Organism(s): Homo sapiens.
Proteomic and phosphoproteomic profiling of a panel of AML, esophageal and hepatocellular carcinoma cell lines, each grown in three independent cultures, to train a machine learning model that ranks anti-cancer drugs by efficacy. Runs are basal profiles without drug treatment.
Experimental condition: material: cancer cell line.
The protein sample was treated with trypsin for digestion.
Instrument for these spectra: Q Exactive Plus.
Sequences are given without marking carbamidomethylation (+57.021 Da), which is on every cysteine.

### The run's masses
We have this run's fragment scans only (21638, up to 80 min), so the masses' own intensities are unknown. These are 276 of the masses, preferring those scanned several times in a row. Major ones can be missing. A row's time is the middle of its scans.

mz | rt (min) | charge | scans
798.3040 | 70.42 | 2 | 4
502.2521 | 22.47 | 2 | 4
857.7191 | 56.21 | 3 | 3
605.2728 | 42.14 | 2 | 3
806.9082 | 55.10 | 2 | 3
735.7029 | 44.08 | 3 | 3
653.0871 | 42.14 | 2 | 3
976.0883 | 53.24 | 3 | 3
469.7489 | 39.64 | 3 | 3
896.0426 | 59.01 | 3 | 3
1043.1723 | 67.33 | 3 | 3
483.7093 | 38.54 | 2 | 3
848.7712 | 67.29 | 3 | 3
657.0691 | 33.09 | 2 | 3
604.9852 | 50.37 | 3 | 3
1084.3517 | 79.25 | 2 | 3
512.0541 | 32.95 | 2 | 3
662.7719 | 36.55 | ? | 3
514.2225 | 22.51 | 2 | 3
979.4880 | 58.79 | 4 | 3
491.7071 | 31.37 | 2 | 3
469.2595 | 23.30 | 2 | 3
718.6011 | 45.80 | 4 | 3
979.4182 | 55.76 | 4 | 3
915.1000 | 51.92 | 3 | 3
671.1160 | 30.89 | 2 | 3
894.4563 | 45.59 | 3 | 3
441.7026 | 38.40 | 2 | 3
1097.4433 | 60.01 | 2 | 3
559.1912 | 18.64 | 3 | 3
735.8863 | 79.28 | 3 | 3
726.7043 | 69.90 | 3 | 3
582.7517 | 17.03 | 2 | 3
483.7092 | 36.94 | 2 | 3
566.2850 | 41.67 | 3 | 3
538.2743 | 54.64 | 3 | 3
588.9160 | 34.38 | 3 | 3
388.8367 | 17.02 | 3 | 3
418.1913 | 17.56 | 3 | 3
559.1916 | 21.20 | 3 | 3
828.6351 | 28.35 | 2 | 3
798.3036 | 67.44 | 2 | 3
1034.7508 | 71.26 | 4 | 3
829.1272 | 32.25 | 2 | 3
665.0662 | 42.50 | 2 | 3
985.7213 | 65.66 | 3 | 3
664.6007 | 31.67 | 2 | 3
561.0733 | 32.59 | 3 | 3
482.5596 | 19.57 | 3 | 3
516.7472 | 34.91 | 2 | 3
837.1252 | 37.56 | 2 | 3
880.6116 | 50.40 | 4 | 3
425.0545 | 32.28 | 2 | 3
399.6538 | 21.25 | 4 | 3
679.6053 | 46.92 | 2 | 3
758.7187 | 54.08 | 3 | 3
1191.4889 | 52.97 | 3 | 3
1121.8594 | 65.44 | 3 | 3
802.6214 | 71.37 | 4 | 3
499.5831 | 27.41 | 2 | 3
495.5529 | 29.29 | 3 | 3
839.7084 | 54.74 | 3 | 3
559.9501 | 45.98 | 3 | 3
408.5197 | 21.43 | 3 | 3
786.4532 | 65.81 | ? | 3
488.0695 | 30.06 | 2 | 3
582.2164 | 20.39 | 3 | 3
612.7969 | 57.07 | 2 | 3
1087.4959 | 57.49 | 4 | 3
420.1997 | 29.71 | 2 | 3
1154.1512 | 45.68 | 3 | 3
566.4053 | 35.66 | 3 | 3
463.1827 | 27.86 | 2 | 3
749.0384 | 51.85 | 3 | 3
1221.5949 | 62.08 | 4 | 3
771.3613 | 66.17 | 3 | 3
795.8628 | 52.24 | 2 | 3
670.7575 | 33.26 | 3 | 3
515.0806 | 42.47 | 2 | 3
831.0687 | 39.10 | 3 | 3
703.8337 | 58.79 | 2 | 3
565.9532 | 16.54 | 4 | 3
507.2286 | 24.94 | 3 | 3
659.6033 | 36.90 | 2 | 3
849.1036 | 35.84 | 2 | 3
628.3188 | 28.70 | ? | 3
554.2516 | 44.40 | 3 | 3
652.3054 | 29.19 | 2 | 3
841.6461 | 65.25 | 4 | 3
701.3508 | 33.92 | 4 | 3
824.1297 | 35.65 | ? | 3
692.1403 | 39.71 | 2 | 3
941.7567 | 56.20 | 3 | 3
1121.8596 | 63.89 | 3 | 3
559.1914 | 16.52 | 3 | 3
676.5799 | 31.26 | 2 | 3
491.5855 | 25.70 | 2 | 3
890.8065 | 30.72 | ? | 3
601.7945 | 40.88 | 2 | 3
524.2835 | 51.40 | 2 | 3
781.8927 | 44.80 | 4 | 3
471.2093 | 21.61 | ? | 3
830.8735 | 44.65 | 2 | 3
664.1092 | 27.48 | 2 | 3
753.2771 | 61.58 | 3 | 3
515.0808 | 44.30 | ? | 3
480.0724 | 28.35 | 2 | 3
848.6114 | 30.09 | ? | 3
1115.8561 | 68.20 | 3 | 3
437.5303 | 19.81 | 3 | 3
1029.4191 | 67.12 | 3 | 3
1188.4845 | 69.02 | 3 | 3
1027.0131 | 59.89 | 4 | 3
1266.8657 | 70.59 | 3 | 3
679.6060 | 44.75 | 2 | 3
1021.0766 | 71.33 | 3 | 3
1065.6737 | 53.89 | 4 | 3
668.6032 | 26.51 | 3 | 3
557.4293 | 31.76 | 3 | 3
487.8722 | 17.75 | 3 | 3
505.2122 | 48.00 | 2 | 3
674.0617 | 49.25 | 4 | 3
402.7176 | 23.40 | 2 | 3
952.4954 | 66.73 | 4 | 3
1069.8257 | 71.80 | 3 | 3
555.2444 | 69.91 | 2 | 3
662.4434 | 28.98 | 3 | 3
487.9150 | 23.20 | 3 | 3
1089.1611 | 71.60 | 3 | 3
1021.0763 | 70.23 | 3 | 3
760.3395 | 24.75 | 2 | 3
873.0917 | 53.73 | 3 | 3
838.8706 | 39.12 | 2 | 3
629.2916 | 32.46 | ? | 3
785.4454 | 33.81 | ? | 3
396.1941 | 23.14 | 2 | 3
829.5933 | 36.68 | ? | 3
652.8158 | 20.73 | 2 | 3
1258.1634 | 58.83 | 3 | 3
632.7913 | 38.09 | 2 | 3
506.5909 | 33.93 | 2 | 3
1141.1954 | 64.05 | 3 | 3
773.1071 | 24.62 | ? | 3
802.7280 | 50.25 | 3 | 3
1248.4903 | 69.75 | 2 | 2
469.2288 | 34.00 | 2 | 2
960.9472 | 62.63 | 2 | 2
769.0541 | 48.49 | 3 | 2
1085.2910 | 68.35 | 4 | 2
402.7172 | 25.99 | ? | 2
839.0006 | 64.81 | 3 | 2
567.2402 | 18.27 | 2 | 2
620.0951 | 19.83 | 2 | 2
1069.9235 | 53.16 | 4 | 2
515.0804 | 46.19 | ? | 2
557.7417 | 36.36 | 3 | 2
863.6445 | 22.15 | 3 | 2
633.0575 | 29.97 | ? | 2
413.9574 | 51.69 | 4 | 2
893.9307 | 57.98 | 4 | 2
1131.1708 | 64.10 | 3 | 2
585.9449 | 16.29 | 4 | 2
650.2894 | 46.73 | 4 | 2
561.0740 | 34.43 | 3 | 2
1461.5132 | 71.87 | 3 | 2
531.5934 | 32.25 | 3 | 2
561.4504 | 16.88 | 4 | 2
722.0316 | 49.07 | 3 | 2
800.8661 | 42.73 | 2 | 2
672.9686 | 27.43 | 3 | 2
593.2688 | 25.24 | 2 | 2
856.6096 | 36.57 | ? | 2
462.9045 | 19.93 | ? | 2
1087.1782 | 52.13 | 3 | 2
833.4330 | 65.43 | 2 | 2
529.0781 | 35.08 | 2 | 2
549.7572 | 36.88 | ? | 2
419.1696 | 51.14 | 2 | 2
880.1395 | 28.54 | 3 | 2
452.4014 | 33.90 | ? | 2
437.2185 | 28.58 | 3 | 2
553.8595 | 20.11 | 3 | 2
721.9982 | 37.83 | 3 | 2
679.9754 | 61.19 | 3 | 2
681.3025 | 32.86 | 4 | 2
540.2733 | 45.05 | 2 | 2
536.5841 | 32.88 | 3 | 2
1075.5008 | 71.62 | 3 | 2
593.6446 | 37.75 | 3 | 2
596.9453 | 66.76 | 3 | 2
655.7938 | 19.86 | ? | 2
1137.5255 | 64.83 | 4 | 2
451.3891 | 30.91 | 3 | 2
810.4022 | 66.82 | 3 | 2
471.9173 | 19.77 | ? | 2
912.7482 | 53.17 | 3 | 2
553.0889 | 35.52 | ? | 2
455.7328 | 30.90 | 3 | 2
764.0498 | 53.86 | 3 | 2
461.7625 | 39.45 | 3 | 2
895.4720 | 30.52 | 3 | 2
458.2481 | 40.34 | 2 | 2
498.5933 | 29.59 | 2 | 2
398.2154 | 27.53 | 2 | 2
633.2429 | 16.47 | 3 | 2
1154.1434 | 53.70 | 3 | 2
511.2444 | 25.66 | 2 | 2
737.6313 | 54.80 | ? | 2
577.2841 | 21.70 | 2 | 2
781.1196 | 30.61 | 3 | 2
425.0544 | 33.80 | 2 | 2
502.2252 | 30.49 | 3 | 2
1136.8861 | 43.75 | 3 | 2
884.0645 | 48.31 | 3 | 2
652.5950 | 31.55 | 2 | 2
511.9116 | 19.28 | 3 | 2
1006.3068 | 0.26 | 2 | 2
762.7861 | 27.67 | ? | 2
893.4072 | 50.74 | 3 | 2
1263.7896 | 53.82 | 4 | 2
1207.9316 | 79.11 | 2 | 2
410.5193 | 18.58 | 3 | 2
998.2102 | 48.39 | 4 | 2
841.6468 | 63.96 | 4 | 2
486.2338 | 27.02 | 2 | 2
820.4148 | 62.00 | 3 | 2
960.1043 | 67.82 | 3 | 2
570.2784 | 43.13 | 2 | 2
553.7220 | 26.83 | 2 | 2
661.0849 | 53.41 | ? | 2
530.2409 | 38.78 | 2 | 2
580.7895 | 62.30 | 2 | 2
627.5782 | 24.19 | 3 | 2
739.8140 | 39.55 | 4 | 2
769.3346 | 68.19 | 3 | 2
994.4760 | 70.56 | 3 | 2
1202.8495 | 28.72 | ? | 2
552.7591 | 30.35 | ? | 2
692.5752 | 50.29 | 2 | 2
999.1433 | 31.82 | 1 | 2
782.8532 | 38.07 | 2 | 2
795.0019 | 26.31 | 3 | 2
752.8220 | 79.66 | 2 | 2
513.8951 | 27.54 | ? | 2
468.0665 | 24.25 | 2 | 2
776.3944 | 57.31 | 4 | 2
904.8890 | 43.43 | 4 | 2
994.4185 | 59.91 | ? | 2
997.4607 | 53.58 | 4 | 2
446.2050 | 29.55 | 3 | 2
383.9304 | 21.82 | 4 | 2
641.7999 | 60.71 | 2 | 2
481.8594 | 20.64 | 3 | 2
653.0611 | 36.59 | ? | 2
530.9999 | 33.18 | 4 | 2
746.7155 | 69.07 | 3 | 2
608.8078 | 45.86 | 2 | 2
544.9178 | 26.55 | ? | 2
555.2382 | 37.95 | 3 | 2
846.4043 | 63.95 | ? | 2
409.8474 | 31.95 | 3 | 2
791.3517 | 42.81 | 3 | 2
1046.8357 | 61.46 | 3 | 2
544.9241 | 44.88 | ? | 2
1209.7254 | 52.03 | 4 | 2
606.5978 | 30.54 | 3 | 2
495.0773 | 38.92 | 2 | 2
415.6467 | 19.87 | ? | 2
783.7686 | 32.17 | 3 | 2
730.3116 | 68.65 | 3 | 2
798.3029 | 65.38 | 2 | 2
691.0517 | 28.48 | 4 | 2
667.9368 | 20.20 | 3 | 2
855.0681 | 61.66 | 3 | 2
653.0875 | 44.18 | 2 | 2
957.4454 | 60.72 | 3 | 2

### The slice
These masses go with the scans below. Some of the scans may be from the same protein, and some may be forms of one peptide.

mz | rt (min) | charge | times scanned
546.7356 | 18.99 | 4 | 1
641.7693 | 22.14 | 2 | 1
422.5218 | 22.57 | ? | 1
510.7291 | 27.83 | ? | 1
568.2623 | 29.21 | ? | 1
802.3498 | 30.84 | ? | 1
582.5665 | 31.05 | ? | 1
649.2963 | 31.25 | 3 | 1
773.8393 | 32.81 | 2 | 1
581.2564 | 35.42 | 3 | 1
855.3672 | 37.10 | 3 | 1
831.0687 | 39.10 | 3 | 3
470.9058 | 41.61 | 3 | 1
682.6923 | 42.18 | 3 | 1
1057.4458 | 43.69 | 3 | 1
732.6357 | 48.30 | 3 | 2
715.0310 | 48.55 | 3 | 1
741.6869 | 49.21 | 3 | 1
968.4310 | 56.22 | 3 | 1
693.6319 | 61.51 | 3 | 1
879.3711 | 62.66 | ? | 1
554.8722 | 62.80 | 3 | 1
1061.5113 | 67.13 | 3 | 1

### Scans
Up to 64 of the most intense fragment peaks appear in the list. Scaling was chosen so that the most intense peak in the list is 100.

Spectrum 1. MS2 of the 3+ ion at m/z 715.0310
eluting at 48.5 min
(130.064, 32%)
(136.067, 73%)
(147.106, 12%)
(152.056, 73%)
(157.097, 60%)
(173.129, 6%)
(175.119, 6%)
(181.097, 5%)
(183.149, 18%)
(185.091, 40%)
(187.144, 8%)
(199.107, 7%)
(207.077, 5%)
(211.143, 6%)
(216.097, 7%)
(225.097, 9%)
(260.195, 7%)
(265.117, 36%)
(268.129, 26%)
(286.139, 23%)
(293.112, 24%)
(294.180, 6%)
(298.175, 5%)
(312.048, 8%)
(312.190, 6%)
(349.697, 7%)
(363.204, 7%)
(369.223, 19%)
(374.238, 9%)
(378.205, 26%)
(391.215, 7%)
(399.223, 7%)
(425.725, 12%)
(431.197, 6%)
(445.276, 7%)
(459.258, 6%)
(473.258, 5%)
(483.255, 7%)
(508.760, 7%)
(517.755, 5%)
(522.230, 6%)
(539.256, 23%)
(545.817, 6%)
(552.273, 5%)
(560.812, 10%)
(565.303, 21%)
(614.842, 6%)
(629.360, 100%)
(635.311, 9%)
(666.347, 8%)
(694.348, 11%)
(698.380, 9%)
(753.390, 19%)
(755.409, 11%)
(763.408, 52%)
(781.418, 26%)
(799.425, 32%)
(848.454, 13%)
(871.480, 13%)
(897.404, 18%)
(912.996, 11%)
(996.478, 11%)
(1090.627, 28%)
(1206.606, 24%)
Annotation:
ion	m/z
y2	260.195
y3	374.238
y4	445.276
y6	629.360
y8	897.404
y9	996.478
y11	1206.606
b2	185.091
b3	286.139
b4	399.223
b8 2+	425.725
y7-H3PO4	698.380
y7-H3PO4 2+	349.697
y8-H3PO4	799.425
b3-H2O	268.129
b10-H2O 2+	508.760
b11-H2O 2+	565.303
b12-H2O 2+	614.842
a2	157.097
PTL-H2O internal	294.180
SPL internal	298.175
PTL internal	312.190
PSANL internal	483.255
Candidate peptides:
1) SPTLSQVHSPLVTS(ph)PSANLK (confidence 95%)
Source protein: B-cell CLL/lymphoma 9-like protein (BCL9L, Q86UU0)

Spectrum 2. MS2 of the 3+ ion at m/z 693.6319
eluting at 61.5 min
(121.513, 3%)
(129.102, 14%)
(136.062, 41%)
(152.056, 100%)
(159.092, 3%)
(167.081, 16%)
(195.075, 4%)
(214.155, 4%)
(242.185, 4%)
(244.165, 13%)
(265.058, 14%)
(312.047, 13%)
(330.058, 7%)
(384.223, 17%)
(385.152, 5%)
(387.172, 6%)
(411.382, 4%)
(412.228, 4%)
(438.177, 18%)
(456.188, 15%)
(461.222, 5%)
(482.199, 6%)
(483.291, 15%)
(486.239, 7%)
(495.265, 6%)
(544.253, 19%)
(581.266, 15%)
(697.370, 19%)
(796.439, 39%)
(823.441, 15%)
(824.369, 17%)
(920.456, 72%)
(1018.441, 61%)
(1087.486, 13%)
Annotation:
ion	m/z
y2	244.165
y4	482.199
y5	581.266
y7	824.369
y8 2+	461.222
b2	242.185
y1-H2O	129.102
y4-H3PO4	384.223
y5-H3PO4	483.291
y8-H3PO4	823.441
y8-H3PO4 2+	412.228
y10-H3PO4	1087.486
y10-H3PO4 2+	544.253
b7-H3PO4	697.370
b8-H3PO4	796.439
PSMA internal	387.172
PSMAV internal	486.239
imm. W	159.092
Candidate peptides:
1) LKS(ph)PSMAVPS(ph)PGWVAS(ph)PK (confidence 75%)
2) LKSPS(ph)MAVPS(ph)PGWVAS(ph)PK (confidence 10%)
The fragments leave the site open.
Source protein: B-cell CLL/lymphoma 9-like protein (BCL9L, Q86UU0)

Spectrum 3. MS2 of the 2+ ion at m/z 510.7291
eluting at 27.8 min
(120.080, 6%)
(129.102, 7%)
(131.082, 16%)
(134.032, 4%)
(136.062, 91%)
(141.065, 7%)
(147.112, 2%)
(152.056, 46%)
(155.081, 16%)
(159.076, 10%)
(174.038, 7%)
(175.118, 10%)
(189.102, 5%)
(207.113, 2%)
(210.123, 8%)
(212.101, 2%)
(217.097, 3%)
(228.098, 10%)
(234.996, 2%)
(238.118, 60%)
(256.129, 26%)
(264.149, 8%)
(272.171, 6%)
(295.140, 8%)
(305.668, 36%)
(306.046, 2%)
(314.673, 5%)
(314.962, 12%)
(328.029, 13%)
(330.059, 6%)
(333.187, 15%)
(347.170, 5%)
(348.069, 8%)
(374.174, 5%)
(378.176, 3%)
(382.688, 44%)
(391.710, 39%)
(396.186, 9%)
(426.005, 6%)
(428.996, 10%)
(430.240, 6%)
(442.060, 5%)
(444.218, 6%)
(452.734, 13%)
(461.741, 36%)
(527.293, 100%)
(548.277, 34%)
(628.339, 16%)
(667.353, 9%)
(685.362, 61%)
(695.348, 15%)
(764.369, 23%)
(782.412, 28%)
Annotation:
ion	m/z
y1	175.118
y2	272.171
y4	430.240
y5	527.293
y5 2+	264.149
y6	628.339
y6 2+	314.673
y7	685.362
y8	782.412
y8 2+	391.710
y6-H2O 2+	305.668
y7-H2O	667.353
b2-H3PO4	141.065
b3-H3PO4	238.118
b4-H3PO4	295.140
b5-H3PO4	396.186
precursor-H3PO4 2+	461.741
GT-CO internal	131.082
PG internal	155.081
GT internal	159.076
PGT internal	256.129
Candidate peptides:
1) S(ph)APGTPGTPR (confidence 99%)
Source protein: Mitogen-activated protein kinase kinase kinase 11 (MAP3K11, Q16584)

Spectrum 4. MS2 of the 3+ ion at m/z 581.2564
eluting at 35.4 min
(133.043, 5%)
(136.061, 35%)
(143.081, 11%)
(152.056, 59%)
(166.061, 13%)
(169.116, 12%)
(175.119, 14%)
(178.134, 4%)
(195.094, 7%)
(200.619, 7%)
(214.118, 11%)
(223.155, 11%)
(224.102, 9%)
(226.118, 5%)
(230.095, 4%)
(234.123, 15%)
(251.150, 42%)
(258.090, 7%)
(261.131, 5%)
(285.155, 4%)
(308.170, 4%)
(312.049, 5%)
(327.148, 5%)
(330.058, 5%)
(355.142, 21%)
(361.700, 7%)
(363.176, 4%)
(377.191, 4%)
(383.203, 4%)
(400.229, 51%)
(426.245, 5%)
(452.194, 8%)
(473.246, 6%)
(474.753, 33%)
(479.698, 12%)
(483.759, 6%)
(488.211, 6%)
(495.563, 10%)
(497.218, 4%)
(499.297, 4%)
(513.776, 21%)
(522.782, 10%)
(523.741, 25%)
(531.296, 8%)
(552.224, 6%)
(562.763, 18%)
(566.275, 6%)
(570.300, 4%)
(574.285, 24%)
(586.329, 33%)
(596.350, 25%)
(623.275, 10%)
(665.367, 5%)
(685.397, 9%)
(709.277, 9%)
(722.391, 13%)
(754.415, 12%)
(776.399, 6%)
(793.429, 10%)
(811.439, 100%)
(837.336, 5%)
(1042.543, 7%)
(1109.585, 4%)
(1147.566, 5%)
Annotation:
ion	m/z
y1	175.119
y3	400.229
y3 2+	200.619
y4	499.297
y5	596.350
y10 2+	623.275
b2	143.081
b5	497.218
y3-NH3	383.203
y6-H3PO4	665.367
y7-H3PO4	793.429
y10-H3PO4	1147.566
y10-H3PO4 2+	574.285
PPC internal	355.142
PPCP internal	452.194
PPCPPC internal	709.277
imm. C(cam)	133.043
Candidate peptides:
1) AAPPCPPCQS(ph)PVPQR (confidence 99%)
Source protein: TANK-binding kinase 1-binding protein 1 (TBKBP1, A7MCY6)

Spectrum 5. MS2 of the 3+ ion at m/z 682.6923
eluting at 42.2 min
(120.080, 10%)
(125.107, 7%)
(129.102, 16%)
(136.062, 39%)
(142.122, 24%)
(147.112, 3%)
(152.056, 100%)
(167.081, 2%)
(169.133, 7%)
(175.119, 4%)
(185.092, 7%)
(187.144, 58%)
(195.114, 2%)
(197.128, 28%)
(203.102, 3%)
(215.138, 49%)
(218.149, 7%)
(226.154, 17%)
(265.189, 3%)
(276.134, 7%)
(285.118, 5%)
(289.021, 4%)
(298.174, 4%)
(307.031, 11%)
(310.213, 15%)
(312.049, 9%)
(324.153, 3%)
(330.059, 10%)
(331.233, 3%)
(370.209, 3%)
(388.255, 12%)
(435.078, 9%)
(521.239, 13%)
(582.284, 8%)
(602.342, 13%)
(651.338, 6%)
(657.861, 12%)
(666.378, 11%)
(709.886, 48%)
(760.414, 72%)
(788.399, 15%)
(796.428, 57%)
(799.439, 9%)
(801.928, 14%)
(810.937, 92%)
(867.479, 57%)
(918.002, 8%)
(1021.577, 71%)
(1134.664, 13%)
Annotation:
ion	m/z
y1	147.112
y2	218.149
y3	331.233
y4	388.255
y8	796.428
y10	1021.577
y11	1134.664
y12 2+	651.338
b2	215.138
y1-H2O	129.102
y12-H3PO4 2+	602.342
y13-H3PO4 2+	666.378
y14-H3PO4 2+	709.886
y15-H3PO4 2+	760.414
y16-H3PO4 2+	810.937
y17-H3PO4 2+	867.479
y18-H3PO4 2+	918.002
b2-H2O	197.128
b3-H2O	310.213
a2	187.144
PS-H2O internal	167.081
PS internal	185.092
TT internal	203.102
PK internal	226.154
Candidate peptides:
1) LTLTTSQS(ph)LPKPSSHGLAK (confidence 98%)
Source protein: Hyccin (HYCC1, Q9BYI3)

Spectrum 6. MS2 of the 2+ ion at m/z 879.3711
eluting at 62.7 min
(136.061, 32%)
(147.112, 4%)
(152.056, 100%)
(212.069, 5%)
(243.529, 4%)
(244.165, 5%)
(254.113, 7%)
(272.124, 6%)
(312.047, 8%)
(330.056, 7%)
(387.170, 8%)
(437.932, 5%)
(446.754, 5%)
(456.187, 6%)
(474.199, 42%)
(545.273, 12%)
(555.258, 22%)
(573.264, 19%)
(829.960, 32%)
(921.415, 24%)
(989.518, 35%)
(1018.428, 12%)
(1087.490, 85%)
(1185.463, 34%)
Annotation:
ion	m/z
y1	147.112
y2	244.165
y8	921.415
y10	1185.463
b3	272.124
b5	474.199
b6	573.264
y10-H3PO4	1087.490
b3-H2O	254.113
b5-H2O	456.187
b6-H2O	555.258
a6	545.273
PSMA internal	387.170
Candidate peptides:
1) SPSMAVPS(ph)PGWVAS(ph)PK (confidence 90%)
Source protein: B-cell CLL/lymphoma 9-like protein (BCL9L, Q86UU0)

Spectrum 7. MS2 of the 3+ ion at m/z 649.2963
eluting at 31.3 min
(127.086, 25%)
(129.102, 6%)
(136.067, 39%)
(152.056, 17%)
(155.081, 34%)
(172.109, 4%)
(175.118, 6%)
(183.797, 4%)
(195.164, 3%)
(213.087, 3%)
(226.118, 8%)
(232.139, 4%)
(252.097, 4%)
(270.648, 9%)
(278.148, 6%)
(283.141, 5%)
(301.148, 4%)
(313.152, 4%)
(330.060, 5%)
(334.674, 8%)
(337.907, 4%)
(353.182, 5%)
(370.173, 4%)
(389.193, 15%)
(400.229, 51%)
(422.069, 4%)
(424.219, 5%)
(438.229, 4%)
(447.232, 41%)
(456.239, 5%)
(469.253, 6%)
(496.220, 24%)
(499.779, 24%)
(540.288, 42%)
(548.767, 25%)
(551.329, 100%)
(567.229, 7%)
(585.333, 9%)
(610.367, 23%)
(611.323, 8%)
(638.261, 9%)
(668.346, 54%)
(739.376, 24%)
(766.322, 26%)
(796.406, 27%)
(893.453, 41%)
Annotation:
ion	m/z
y1	175.118
y2	232.139
y4	400.229
y5	567.229
y6	638.261
y8	766.322
y11 2+	496.220
b2	155.081
b4	353.182
b5	424.219
y5-H3PO4	469.253
y6-H3PO4	540.288
y6-H3PO4 2+	270.648
y7-H3PO4	611.323
y8-H3PO4	668.346
y8-H3PO4 2+	334.674
y9-H3PO4	739.376
y10-H3PO4	796.406
y11-H3PO4	893.453
y11-H3PO4 2+	447.232
a2	127.086
PGA internal	226.118
PGAG internal	283.141
TAQ internal	301.148
QSP internal	313.152
QSPG internal	370.173
Candidate peptides:
1) GPPTAGSTAQSPGAGAAS(ph)PAGR (confidence 99%)
Source protein: N-myc proto-oncogene protein (MYCN, P04198)

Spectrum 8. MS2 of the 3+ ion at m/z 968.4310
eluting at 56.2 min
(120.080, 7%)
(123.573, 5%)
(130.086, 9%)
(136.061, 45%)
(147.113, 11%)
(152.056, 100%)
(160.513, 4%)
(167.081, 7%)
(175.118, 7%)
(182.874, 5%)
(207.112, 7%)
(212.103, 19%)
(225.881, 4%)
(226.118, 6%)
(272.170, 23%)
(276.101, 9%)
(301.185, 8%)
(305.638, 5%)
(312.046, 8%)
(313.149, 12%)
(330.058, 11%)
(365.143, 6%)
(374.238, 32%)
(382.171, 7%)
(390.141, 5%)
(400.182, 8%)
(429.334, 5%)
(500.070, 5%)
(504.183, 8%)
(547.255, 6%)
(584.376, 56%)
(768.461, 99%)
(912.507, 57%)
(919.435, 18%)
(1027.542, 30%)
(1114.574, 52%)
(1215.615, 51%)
Annotation:
ion	m/z
y1	147.113
y4	374.238
y6	584.376
y8	768.461
y10	912.507
y11	1027.542
y12	1114.574
y13	1215.615
b2	276.101
b3	390.141
b4	504.183
y1-NH3	130.086
b2-CH4SO	212.103
PNT internal	313.149
SPNT internal	400.182
imm. F	120.080
Candidate peptides:
1) M(ox)QNNSS(ph)PSISPNTSFTSDGSPSPLGGIK (confidence 35%)
2) M(ox)QNNSSPSIS(ph)PNTSFTSDGSPSPLGGIK (confidence 30%)
3) M(ox)QNNS(ph)SPSISPNTSFTSDGSPSPLGGIK (confidence 10%)
4) M(ox)QNNSSPS(ph)ISPNTSFTSDGSPSPLGGIK (confidence 5%)
The fragments leave the site open.
Source protein: 5'-3' exoribonuclease 2 (XRN2, Q9H0D6)

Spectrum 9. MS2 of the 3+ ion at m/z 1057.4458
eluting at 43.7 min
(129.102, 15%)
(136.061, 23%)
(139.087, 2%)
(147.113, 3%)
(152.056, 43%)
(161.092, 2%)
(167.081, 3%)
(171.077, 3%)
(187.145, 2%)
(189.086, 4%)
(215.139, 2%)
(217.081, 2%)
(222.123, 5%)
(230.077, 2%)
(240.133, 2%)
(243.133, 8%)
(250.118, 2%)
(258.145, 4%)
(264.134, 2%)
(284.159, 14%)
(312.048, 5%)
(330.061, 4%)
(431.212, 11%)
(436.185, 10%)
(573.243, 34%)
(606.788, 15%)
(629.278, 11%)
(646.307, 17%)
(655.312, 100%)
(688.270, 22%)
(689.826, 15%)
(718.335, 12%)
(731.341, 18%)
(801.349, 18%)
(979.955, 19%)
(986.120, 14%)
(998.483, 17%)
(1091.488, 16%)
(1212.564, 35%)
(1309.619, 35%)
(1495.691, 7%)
Annotation:
ion	m/z
y1	147.113
y3	436.185
y4	573.243
y5	688.270
y6	801.349
y10	1212.564
y10 2+	606.788
y11	1309.619
y11 2+	655.312
b2	189.086
b4	431.212
y1-H2O	129.102
y2-H2O	258.145
y11-H2O 2+	646.307
y12-H3PO4 2+	689.826
b2-H2O	171.077
b3-H2O	284.159
b6-H2O	629.278
b10-H3PO4	998.483
b15-H3PO4	1495.691
a2	161.092
TL-CO internal	187.145
TL internal	215.139
ES internal	217.081
LE internal	243.133
Candidate peptides:
1) STLESEKPGS(ph)PEAAETS(ph)PPSNIIDHCEK (confidence 65%)
2) STLES(ph)EKPGSPEAAETS(ph)PPSNIIDHCEK (confidence 20%)
The fragments leave the site open.
Source protein: Remodeling and spacing factor 1 (RSF1, Q96T23)

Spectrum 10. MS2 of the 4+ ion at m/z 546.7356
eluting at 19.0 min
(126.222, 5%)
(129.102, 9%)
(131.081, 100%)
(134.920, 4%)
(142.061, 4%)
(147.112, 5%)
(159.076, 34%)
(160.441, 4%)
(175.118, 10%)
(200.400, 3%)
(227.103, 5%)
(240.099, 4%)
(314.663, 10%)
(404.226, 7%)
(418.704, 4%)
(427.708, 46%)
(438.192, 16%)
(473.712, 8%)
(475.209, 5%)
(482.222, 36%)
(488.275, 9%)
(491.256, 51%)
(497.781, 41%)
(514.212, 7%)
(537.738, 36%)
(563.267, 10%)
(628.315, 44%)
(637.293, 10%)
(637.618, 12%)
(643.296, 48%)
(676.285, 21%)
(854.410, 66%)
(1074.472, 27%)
Annotation:
ion	m/z
y1	175.118
y4	404.226
y5	491.256
y6	628.315
y6 2+	314.663
y8	854.410
y8 2+	427.708
y15 3+	563.267
b2	159.076
y8-H2O 2+	418.704
a2	131.081
PE internal	227.103
Candidate peptides:
1) SAGGGS(ph)PHREDAQPEHSASAR (confidence 90%)
Source protein: Transcription factor IIIB 90 kDa subunit (BRF1, Q92994)

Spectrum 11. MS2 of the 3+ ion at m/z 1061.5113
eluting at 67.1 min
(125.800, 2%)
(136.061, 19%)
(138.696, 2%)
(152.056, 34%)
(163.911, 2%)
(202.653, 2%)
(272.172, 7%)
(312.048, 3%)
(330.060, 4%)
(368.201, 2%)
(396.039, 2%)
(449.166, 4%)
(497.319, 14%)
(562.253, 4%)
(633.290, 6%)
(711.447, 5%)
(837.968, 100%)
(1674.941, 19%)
Annotation:
ion	m/z
y2	272.172
y4	497.319
y6	711.447
y15	1674.941
y15 2+	837.968
b4-H3PO4	449.166
b5-H3PO4	562.253
b6-H3PO4	633.290
Candidate peptides:
1) S(ph)YSELAEGAAYAGASPPWLQAEAATLPKPR (confidence 25%)
2) SYS(ph)ELAEGAAYAGASPPWLQAEAATLPKPR (confidence 20%)
3) SYSELAEGAAYAGAS(ph)PPWLQAEAATLPKPR (confidence 15%)
The fragments leave the site open.
Source protein: TANK-binding kinase 1-binding protein 1 (TBKBP1, A7MCY6), if the peptide is right

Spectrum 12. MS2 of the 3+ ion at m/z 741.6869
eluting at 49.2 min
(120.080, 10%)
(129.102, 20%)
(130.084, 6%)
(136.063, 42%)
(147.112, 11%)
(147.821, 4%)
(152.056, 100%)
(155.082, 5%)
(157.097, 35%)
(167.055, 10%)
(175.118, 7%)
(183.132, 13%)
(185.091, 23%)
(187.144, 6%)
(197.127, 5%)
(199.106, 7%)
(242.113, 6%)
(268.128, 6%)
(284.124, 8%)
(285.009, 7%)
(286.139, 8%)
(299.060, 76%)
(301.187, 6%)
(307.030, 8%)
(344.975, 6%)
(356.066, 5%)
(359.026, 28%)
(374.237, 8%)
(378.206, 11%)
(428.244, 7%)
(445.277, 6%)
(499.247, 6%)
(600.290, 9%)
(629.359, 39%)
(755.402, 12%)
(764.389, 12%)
Annotation:
ion	m/z
y1	147.112
y3	374.237
y4	445.277
y6	629.359
b2	185.091
b3	286.139
y1-H2O	129.102
y1-NH3	130.084
y4-NH3	428.244
b3-H2O	268.128
a2	157.097
Candidate peptides:
1) SPTLSQVHS(ph)PLVTS(ph)PSANLK (confidence 35%)
2) SPTLSQVHSPLVT(ph)S(ph)PSANLK (confidence 15%)
3) SPTLS(ph)QVHSPLVTS(ph)PSANLK (confidence 15%)
4) SPTLSQVHS(ph)PLVT(ph)SPSANLK (confidence 10%)
The fragments leave the site open.
Source protein: B-cell CLL/lymphoma 9-like protein (BCL9L, Q86UU0), if the peptide is right

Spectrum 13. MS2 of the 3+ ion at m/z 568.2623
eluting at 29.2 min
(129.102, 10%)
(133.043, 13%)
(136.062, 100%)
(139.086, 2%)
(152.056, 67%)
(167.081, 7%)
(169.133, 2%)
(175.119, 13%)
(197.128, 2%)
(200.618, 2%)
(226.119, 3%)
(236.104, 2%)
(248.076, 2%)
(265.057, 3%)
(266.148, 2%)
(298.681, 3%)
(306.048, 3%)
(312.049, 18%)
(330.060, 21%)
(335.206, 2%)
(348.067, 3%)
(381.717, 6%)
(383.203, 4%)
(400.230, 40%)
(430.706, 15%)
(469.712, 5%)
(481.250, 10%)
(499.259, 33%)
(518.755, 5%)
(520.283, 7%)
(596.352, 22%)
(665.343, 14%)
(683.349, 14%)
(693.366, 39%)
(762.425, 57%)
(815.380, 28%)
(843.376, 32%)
Annotation:
ion	m/z
y1	175.119
y3	400.230
y3 2+	200.618
y5	596.352
y5 2+	298.681
y7 2+	430.706
b5	499.259
b7	683.349
b8	843.376
y3-NH3	383.203
y7-H3PO4	762.425
y7-H3PO4 2+	381.717
b5-H2O	481.250
b7-H2O	665.343
a8	815.380
PV-CO internal	169.133
PV internal	197.128
PQ internal	226.119
PS(ph) internal	265.057
imm. C(cam)	133.043
Candidate peptides:
1) RSPASPSCPS(ph)PVPQR (confidence 90%)
Source protein: TANK-binding kinase 1-binding protein 1 (TBKBP1, A7MCY6)

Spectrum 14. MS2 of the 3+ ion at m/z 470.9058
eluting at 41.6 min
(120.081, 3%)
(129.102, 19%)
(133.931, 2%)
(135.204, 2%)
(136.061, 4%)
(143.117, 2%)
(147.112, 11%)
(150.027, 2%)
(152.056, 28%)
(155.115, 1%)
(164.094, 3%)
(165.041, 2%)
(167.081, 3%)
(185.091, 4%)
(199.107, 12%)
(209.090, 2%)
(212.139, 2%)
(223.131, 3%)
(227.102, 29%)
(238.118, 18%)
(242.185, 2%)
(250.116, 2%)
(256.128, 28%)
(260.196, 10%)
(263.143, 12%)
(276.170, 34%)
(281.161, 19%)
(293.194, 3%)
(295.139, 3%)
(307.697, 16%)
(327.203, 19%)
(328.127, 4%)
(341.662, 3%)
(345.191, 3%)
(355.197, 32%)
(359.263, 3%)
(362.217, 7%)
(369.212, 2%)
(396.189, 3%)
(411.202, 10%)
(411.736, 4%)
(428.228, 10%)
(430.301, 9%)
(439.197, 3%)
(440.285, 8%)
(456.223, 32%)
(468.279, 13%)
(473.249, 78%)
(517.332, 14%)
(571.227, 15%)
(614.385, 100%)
Annotation:
ion	m/z
y1	147.112
y2	260.196
y3	359.263
y4	430.301
y5	517.332
y6	614.385
y6 2+	307.697
b2	276.170
b4	571.227
y1-H2O	129.102
y2-H2O	242.185
y8-H2O 2+	411.736
b3-H3PO4	345.191
b4-H3PO4	473.249
PS-H2O internal	167.081
PS internal	185.091
PE-CO internal	199.107
PE-H2O internal	209.090
PE internal	227.102
PSA-H2O internal	238.118
PSA internal	256.128
PSAV internal	355.197
PSAVL internal	468.279
imm. F	120.081
Candidate peptides:
1) KFS(ph)QPEPSAVLK (confidence 99%)
Source protein: PML-RARA-regulated adapter molecule 1 (PRAM1, Q96QH2)

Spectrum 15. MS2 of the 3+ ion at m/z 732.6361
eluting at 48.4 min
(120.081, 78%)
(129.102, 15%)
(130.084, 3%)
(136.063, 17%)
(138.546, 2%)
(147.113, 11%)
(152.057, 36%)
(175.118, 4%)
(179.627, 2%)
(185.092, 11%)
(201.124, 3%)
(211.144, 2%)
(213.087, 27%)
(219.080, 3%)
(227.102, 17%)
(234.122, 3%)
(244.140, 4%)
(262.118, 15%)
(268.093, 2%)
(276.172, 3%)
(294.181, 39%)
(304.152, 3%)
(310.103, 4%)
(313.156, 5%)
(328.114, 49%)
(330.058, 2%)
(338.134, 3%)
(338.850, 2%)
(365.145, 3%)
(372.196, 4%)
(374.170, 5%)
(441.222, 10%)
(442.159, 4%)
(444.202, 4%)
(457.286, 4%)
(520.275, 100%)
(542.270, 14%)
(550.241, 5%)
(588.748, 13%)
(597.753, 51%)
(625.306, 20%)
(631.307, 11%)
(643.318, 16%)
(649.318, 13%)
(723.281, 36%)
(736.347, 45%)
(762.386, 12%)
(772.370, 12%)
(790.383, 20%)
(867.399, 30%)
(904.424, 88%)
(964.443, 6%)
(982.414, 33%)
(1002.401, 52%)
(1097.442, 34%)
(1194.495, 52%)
Annotation:
ion	m/z
y1	147.113
y2	294.181
y4	520.275
y5	649.318
y6	736.347
y7	867.399
y8	982.414
y9	1097.442
y10	1194.495
y10 2+	597.753
b2	244.140
b3	372.196
b8	1002.401
y1-H2O	129.102
y1-NH3	130.084
y2-H2O	276.172
y5-H2O	631.307
y10-H2O 2+	588.748
b4-H3PO4	441.222
b5-H3PO4	542.270
b6-H3PO4	643.318
b6-H2O	723.281
b7-H3PO4	790.383
b8-H3PO4	904.424
PD-CO internal	185.092
PD internal	213.087
MS internal	219.080
EP internal	227.102
FN-CO internal	234.122
FN internal	262.118
PDD internal	328.114
PEF internal	374.170
NPDD internal	442.159
imm. F	120.081
Candidate peptides:
1) RSQS(ph)TTFNPDDMSEPEFK (confidence 90%)
2) RSQST(ph)TFNPDDMSEPEFK (confidence 5%)
The fragments leave the site open.
Source protein: Liprin-beta-1 (PPFIBP1, Q86W92)

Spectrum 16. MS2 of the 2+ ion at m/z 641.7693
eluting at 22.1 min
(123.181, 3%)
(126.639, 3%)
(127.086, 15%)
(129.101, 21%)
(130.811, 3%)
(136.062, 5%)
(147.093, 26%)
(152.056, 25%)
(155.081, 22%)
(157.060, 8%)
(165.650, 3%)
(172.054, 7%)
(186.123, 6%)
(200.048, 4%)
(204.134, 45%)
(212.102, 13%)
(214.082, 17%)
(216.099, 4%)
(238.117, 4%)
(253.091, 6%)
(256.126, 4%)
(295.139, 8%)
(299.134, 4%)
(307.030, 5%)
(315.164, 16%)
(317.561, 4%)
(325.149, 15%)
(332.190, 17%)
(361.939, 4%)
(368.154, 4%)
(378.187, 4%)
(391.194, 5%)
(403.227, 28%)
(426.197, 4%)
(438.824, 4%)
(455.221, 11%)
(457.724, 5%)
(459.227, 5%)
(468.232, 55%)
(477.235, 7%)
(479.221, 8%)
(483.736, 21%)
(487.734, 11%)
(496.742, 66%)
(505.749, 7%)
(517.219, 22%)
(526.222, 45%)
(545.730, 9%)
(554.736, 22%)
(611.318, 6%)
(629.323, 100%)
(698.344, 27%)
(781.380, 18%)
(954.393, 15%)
Annotation:
ion	m/z
y2	204.134
y3	332.190
y4	403.227
y6	629.323
y6 2+	315.164
y9	954.393
y10 2+	526.222
y11 2+	554.736
y1-H2O	129.101
y2-H2O	186.123
y6-H2O	611.318
y7-H3PO4	698.344
y10-H3PO4 2+	477.235
y10-H2O 2+	517.219
y11-H3PO4 2+	505.749
y11-H2O 2+	545.730
b2-H2O	157.060
b3-H2O	214.082
b5-H2O	368.154
GP-CO internal	127.086
GP internal	155.081
GPG internal	212.102
PGT-H2O internal	238.117
PGT internal	256.126
SGPG internal	299.134
PEAQ internal	426.197
Candidate peptides:
1) SSGPGTS(ph)PEAQGK (confidence 95%)
Source protein: Hematopoietic progenitor cell antigen CD34 (CD34, P28906)

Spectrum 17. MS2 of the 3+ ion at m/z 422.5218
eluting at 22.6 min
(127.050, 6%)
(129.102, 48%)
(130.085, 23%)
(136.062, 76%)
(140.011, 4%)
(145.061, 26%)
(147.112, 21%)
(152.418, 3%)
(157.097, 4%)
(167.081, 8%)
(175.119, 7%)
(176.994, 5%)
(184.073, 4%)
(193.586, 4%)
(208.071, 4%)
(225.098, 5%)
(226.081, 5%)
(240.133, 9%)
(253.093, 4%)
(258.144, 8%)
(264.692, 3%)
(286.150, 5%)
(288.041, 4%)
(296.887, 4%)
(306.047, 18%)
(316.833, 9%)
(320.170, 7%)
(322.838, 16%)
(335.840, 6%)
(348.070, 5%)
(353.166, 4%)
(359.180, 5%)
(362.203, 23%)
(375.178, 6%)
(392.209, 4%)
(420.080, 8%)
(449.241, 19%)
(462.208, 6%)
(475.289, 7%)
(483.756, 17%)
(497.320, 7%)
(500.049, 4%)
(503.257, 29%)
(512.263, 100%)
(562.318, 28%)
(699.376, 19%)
Annotation:
ion	m/z
y1	147.112
y3	362.203
y4	475.289
y5	562.318
y6	699.376
y8 2+	449.241
b2	145.061
y1-H2O	129.102
y1-NH3	130.085
y2-NH3	258.144
y9-H3PO4 2+	483.756
y10-H3PO4 2+	512.263
b2-H2O	127.050
b3-H2O	184.073
HS internal	225.098
Candidate peptides:
1) GSGS(ph)PTHSLSQK (confidence 99%)
Source protein: Protein PIMREG (PIMREG, Q9BSJ6)

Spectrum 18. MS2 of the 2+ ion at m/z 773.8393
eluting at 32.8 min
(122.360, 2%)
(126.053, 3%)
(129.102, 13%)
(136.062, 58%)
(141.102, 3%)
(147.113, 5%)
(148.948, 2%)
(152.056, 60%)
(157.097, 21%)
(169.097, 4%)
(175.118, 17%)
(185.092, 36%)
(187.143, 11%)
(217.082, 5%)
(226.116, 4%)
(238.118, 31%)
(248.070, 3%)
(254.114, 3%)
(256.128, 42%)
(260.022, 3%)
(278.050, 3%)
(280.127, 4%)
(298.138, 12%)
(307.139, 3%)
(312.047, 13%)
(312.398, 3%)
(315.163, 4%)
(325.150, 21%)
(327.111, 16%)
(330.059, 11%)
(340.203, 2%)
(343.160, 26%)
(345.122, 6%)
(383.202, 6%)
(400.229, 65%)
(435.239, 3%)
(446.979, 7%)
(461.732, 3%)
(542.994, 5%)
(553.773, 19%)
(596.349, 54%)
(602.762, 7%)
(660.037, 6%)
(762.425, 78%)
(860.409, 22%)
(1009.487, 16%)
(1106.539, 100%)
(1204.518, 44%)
Against scan 13, the neutral mass is about 156.10 Da lighter. Shared peaks include that scan's y1, y3 and y5. Moved by the same mass: that scan's b5 to 343.160 (b4 here).
Annotation:
ion	m/z
y1	175.118
y3	400.229
y5	596.349
y7	860.409
y10	1204.518
y10 2+	602.762
b2	185.092
b3	256.128
b4	343.160
y3-NH3	383.202
y7-H3PO4	762.425
y8-H3PO4 2+	461.732
y9-H3PO4	1009.487
y10-H3PO4	1106.539
y10-H3PO4 2+	553.773
b3-H2O	238.118
b4-H2O	325.150
a2	157.097
a4	315.163
PA-CO internal	141.102
PA internal	169.097
PQ internal	226.116
SC internal	248.070
PSC-H2O internal	327.111
PSC internal	345.122
Candidate peptides:
1) SPASPSCPS(ph)PVPQR (confidence 99%)
Source protein: TANK-binding kinase 1-binding protein 1 (TBKBP1, A7MCY6)

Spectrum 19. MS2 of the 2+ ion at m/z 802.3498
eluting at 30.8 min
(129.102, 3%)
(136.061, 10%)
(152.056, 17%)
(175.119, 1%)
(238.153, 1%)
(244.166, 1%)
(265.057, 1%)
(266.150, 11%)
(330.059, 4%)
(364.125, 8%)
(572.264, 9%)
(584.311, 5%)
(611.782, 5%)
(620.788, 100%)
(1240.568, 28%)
Annotation:
ion	m/z
y1	175.119
y5	584.311
y10 2+	572.264
y11	1240.568
y11 2+	620.788
b2	265.057
b3	364.125
y11-H2O 2+	611.782
b3-H3PO4	266.150
Candidate peptides:
1) S(ph)PVPPSCQSPSPQR (confidence 90%)
Source protein: TANK-binding kinase 1-binding protein 1 (TBKBP1, A7MCY6)

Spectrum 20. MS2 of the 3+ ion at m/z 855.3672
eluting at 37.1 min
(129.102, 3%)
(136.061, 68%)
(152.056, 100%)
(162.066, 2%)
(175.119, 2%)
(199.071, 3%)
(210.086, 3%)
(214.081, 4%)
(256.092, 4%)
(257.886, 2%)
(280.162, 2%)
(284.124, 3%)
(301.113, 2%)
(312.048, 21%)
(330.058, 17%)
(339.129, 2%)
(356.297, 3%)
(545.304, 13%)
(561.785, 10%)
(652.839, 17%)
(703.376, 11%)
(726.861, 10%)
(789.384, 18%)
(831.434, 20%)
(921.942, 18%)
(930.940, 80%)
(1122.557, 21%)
Annotation:
ion	m/z
y1	175.119
y5	545.304
y7	703.376
y9	831.434
y12	1122.557
y12 2+	561.785
y14-H3PO4 2+	652.839
y17-H3PO4 2+	789.384
y20-H3PO4 2+	930.940
b3-H2O	214.081
b4-H2O	301.113
PAD internal	284.124
Candidate peptides:
1) SSGSEGTPADTGDLS(ph)PGHGASAPSVSR (confidence 90%)
Source protein: PWWP domain-containing protein 2B (PWWP2B, Q6NUJ5)

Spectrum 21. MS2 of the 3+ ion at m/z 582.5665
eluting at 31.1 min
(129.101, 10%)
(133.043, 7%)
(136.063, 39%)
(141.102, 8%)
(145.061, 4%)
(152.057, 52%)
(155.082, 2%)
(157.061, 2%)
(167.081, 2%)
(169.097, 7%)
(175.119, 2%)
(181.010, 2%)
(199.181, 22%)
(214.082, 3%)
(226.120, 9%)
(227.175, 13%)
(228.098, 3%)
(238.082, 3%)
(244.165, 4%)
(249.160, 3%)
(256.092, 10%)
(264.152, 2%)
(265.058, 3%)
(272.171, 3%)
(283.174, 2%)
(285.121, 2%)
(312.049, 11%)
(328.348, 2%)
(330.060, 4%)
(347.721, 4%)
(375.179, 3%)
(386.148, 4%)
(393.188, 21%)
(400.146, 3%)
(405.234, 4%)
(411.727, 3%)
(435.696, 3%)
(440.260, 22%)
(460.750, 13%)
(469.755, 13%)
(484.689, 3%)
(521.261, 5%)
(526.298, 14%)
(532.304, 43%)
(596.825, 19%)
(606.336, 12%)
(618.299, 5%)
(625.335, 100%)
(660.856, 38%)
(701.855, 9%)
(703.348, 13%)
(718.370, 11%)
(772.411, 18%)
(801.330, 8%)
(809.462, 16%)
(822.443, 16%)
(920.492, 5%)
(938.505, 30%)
Annotation:
ion	m/z
y1	175.119
y4	440.260
y8 2+	484.689
b4	393.188
b6	618.299
y6-H3PO4	606.336
y8-H3PO4 2+	435.696
b4-H2O	375.179
imm. C(cam)	133.043
Candidate peptides:
1) HSPAPQCPS(ph)PS(ph)PPAR (confidence 90%)
Source protein: TANK-binding kinase 1-binding protein 1 (TBKBP1, A7MCY6)

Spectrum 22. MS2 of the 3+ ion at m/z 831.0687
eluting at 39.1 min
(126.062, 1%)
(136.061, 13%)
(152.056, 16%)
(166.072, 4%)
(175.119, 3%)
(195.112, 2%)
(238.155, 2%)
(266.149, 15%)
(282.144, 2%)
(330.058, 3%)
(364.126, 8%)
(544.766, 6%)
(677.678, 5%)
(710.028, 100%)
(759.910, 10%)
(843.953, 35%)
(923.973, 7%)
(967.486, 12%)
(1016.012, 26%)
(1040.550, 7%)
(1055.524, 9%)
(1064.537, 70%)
Annotation:
ion	m/z
y1	175.119
y10	1040.550
y14 2+	759.910
y16 2+	843.953
y17 2+	923.973
y18 2+	967.486
y19 2+	1016.012
y20 2+	1064.537
y20 3+	710.028
b3	364.126
y20-H2O 2+	1055.524
b3-H3PO4	266.149
PP internal	195.112
PPS internal	282.144
Candidate peptides:
1) S(ph)PVPPSCPAPQPRPPPPPPPGER (confidence 90%)
Source protein: TANK-binding kinase 1-binding protein 1 (TBKBP1, A7MCY6)

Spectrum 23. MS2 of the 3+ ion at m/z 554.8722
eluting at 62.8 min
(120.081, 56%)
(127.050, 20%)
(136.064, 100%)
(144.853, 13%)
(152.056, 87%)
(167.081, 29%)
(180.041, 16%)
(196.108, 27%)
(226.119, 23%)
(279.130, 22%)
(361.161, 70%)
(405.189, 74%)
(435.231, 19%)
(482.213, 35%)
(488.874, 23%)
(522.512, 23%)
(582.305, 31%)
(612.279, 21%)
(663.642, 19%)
Annotation: none
Candidate peptides: no confident match

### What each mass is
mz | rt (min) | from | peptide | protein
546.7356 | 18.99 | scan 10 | SAGGGS(ph)PHREDAQPEHSASAR | BRF1
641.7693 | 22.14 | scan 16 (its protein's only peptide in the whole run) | SSGPGTS(ph)PEAQGK | CD34 (rests on one peptide)
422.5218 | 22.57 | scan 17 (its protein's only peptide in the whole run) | GSGS(ph)PTHSLSQK | PIMREG (rests on one peptide)
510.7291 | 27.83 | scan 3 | S(ph)APGTPGTPR | MAP3K11
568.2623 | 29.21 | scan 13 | RSPASPSCPS(ph)PVPQR | TBKBP1
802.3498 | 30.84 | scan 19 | S(ph)PVPPSCQSPSPQR | TBKBP1
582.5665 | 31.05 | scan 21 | HSPAPQCPS(ph)PS(ph)PPAR | TBKBP1
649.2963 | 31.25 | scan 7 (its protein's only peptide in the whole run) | GPPTAGSTAQSPGAGAAS(ph)PAGR | MYCN (rests on one peptide)
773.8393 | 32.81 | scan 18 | SPASPSCPS(ph)PVPQR | TBKBP1
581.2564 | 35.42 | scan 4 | AAPPCPPCQS(ph)PVPQR | TBKBP1
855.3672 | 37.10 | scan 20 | SSGSEGTPADTGDLS(ph)PGHGASAPSVSR | PWWP2B
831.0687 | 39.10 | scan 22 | S(ph)PVPPSCPAPQPRPPPPPPPGER | TBKBP1
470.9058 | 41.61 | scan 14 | KFS(ph)QPEPSAVLK | PRAM1
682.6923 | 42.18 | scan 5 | LTLTTSQS(ph)LPKPSSHGLAK | HYCC1
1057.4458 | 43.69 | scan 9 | STLESEKPGS(ph)PEAAETS(ph)PPSNIIDHCEK (site uncertain) | RSF1
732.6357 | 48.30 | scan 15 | RSQS(ph)TTFNPDDMSEPEFK (site uncertain) | PPFIBP1
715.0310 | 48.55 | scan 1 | SPTLSQVHSPLVTS(ph)PSANLK | BCL9L
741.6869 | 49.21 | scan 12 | SPTLSQVHS(ph)PLVTS(ph)PSANLK (only a guess) | BCL9L, if the peptide is right
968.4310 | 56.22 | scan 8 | M(ox)QNNSS(ph)PSISPNTSFTSDGSPSPLGGIK (site uncertain) | XRN2
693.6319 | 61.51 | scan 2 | LKS(ph)PSMAVPS(ph)PGWVAS(ph)PK (site uncertain) | BCL9L
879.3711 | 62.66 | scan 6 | SPSMAVPS(ph)PGWVAS(ph)PK | BCL9L
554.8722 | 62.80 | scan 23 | no label | -
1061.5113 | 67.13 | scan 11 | S(ph)YSELAEGAAYAGASPPWLQAEAATLPKPR (only a guess) | TBKBP1, if the peptide is right

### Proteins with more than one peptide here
- Scans 1, 2 and 6: 3 peptides of B-cell CLL/lymphoma 9-like protein (BCL9L, Q86UU0). These scans cover residues 934-953 and 995-1012 of its 1499 residues. Scan 12 may belong here too.
- Scans 4, 13, 18, 19, 21 and 22: 6 peptides of TANK-binding kinase 1-binding protein 1 (TBKBP1, A7MCY6). These scans cover residues 341-370, 384-398, 400-413 and 415-437 of its 615 residues. Scan 11 may belong here too.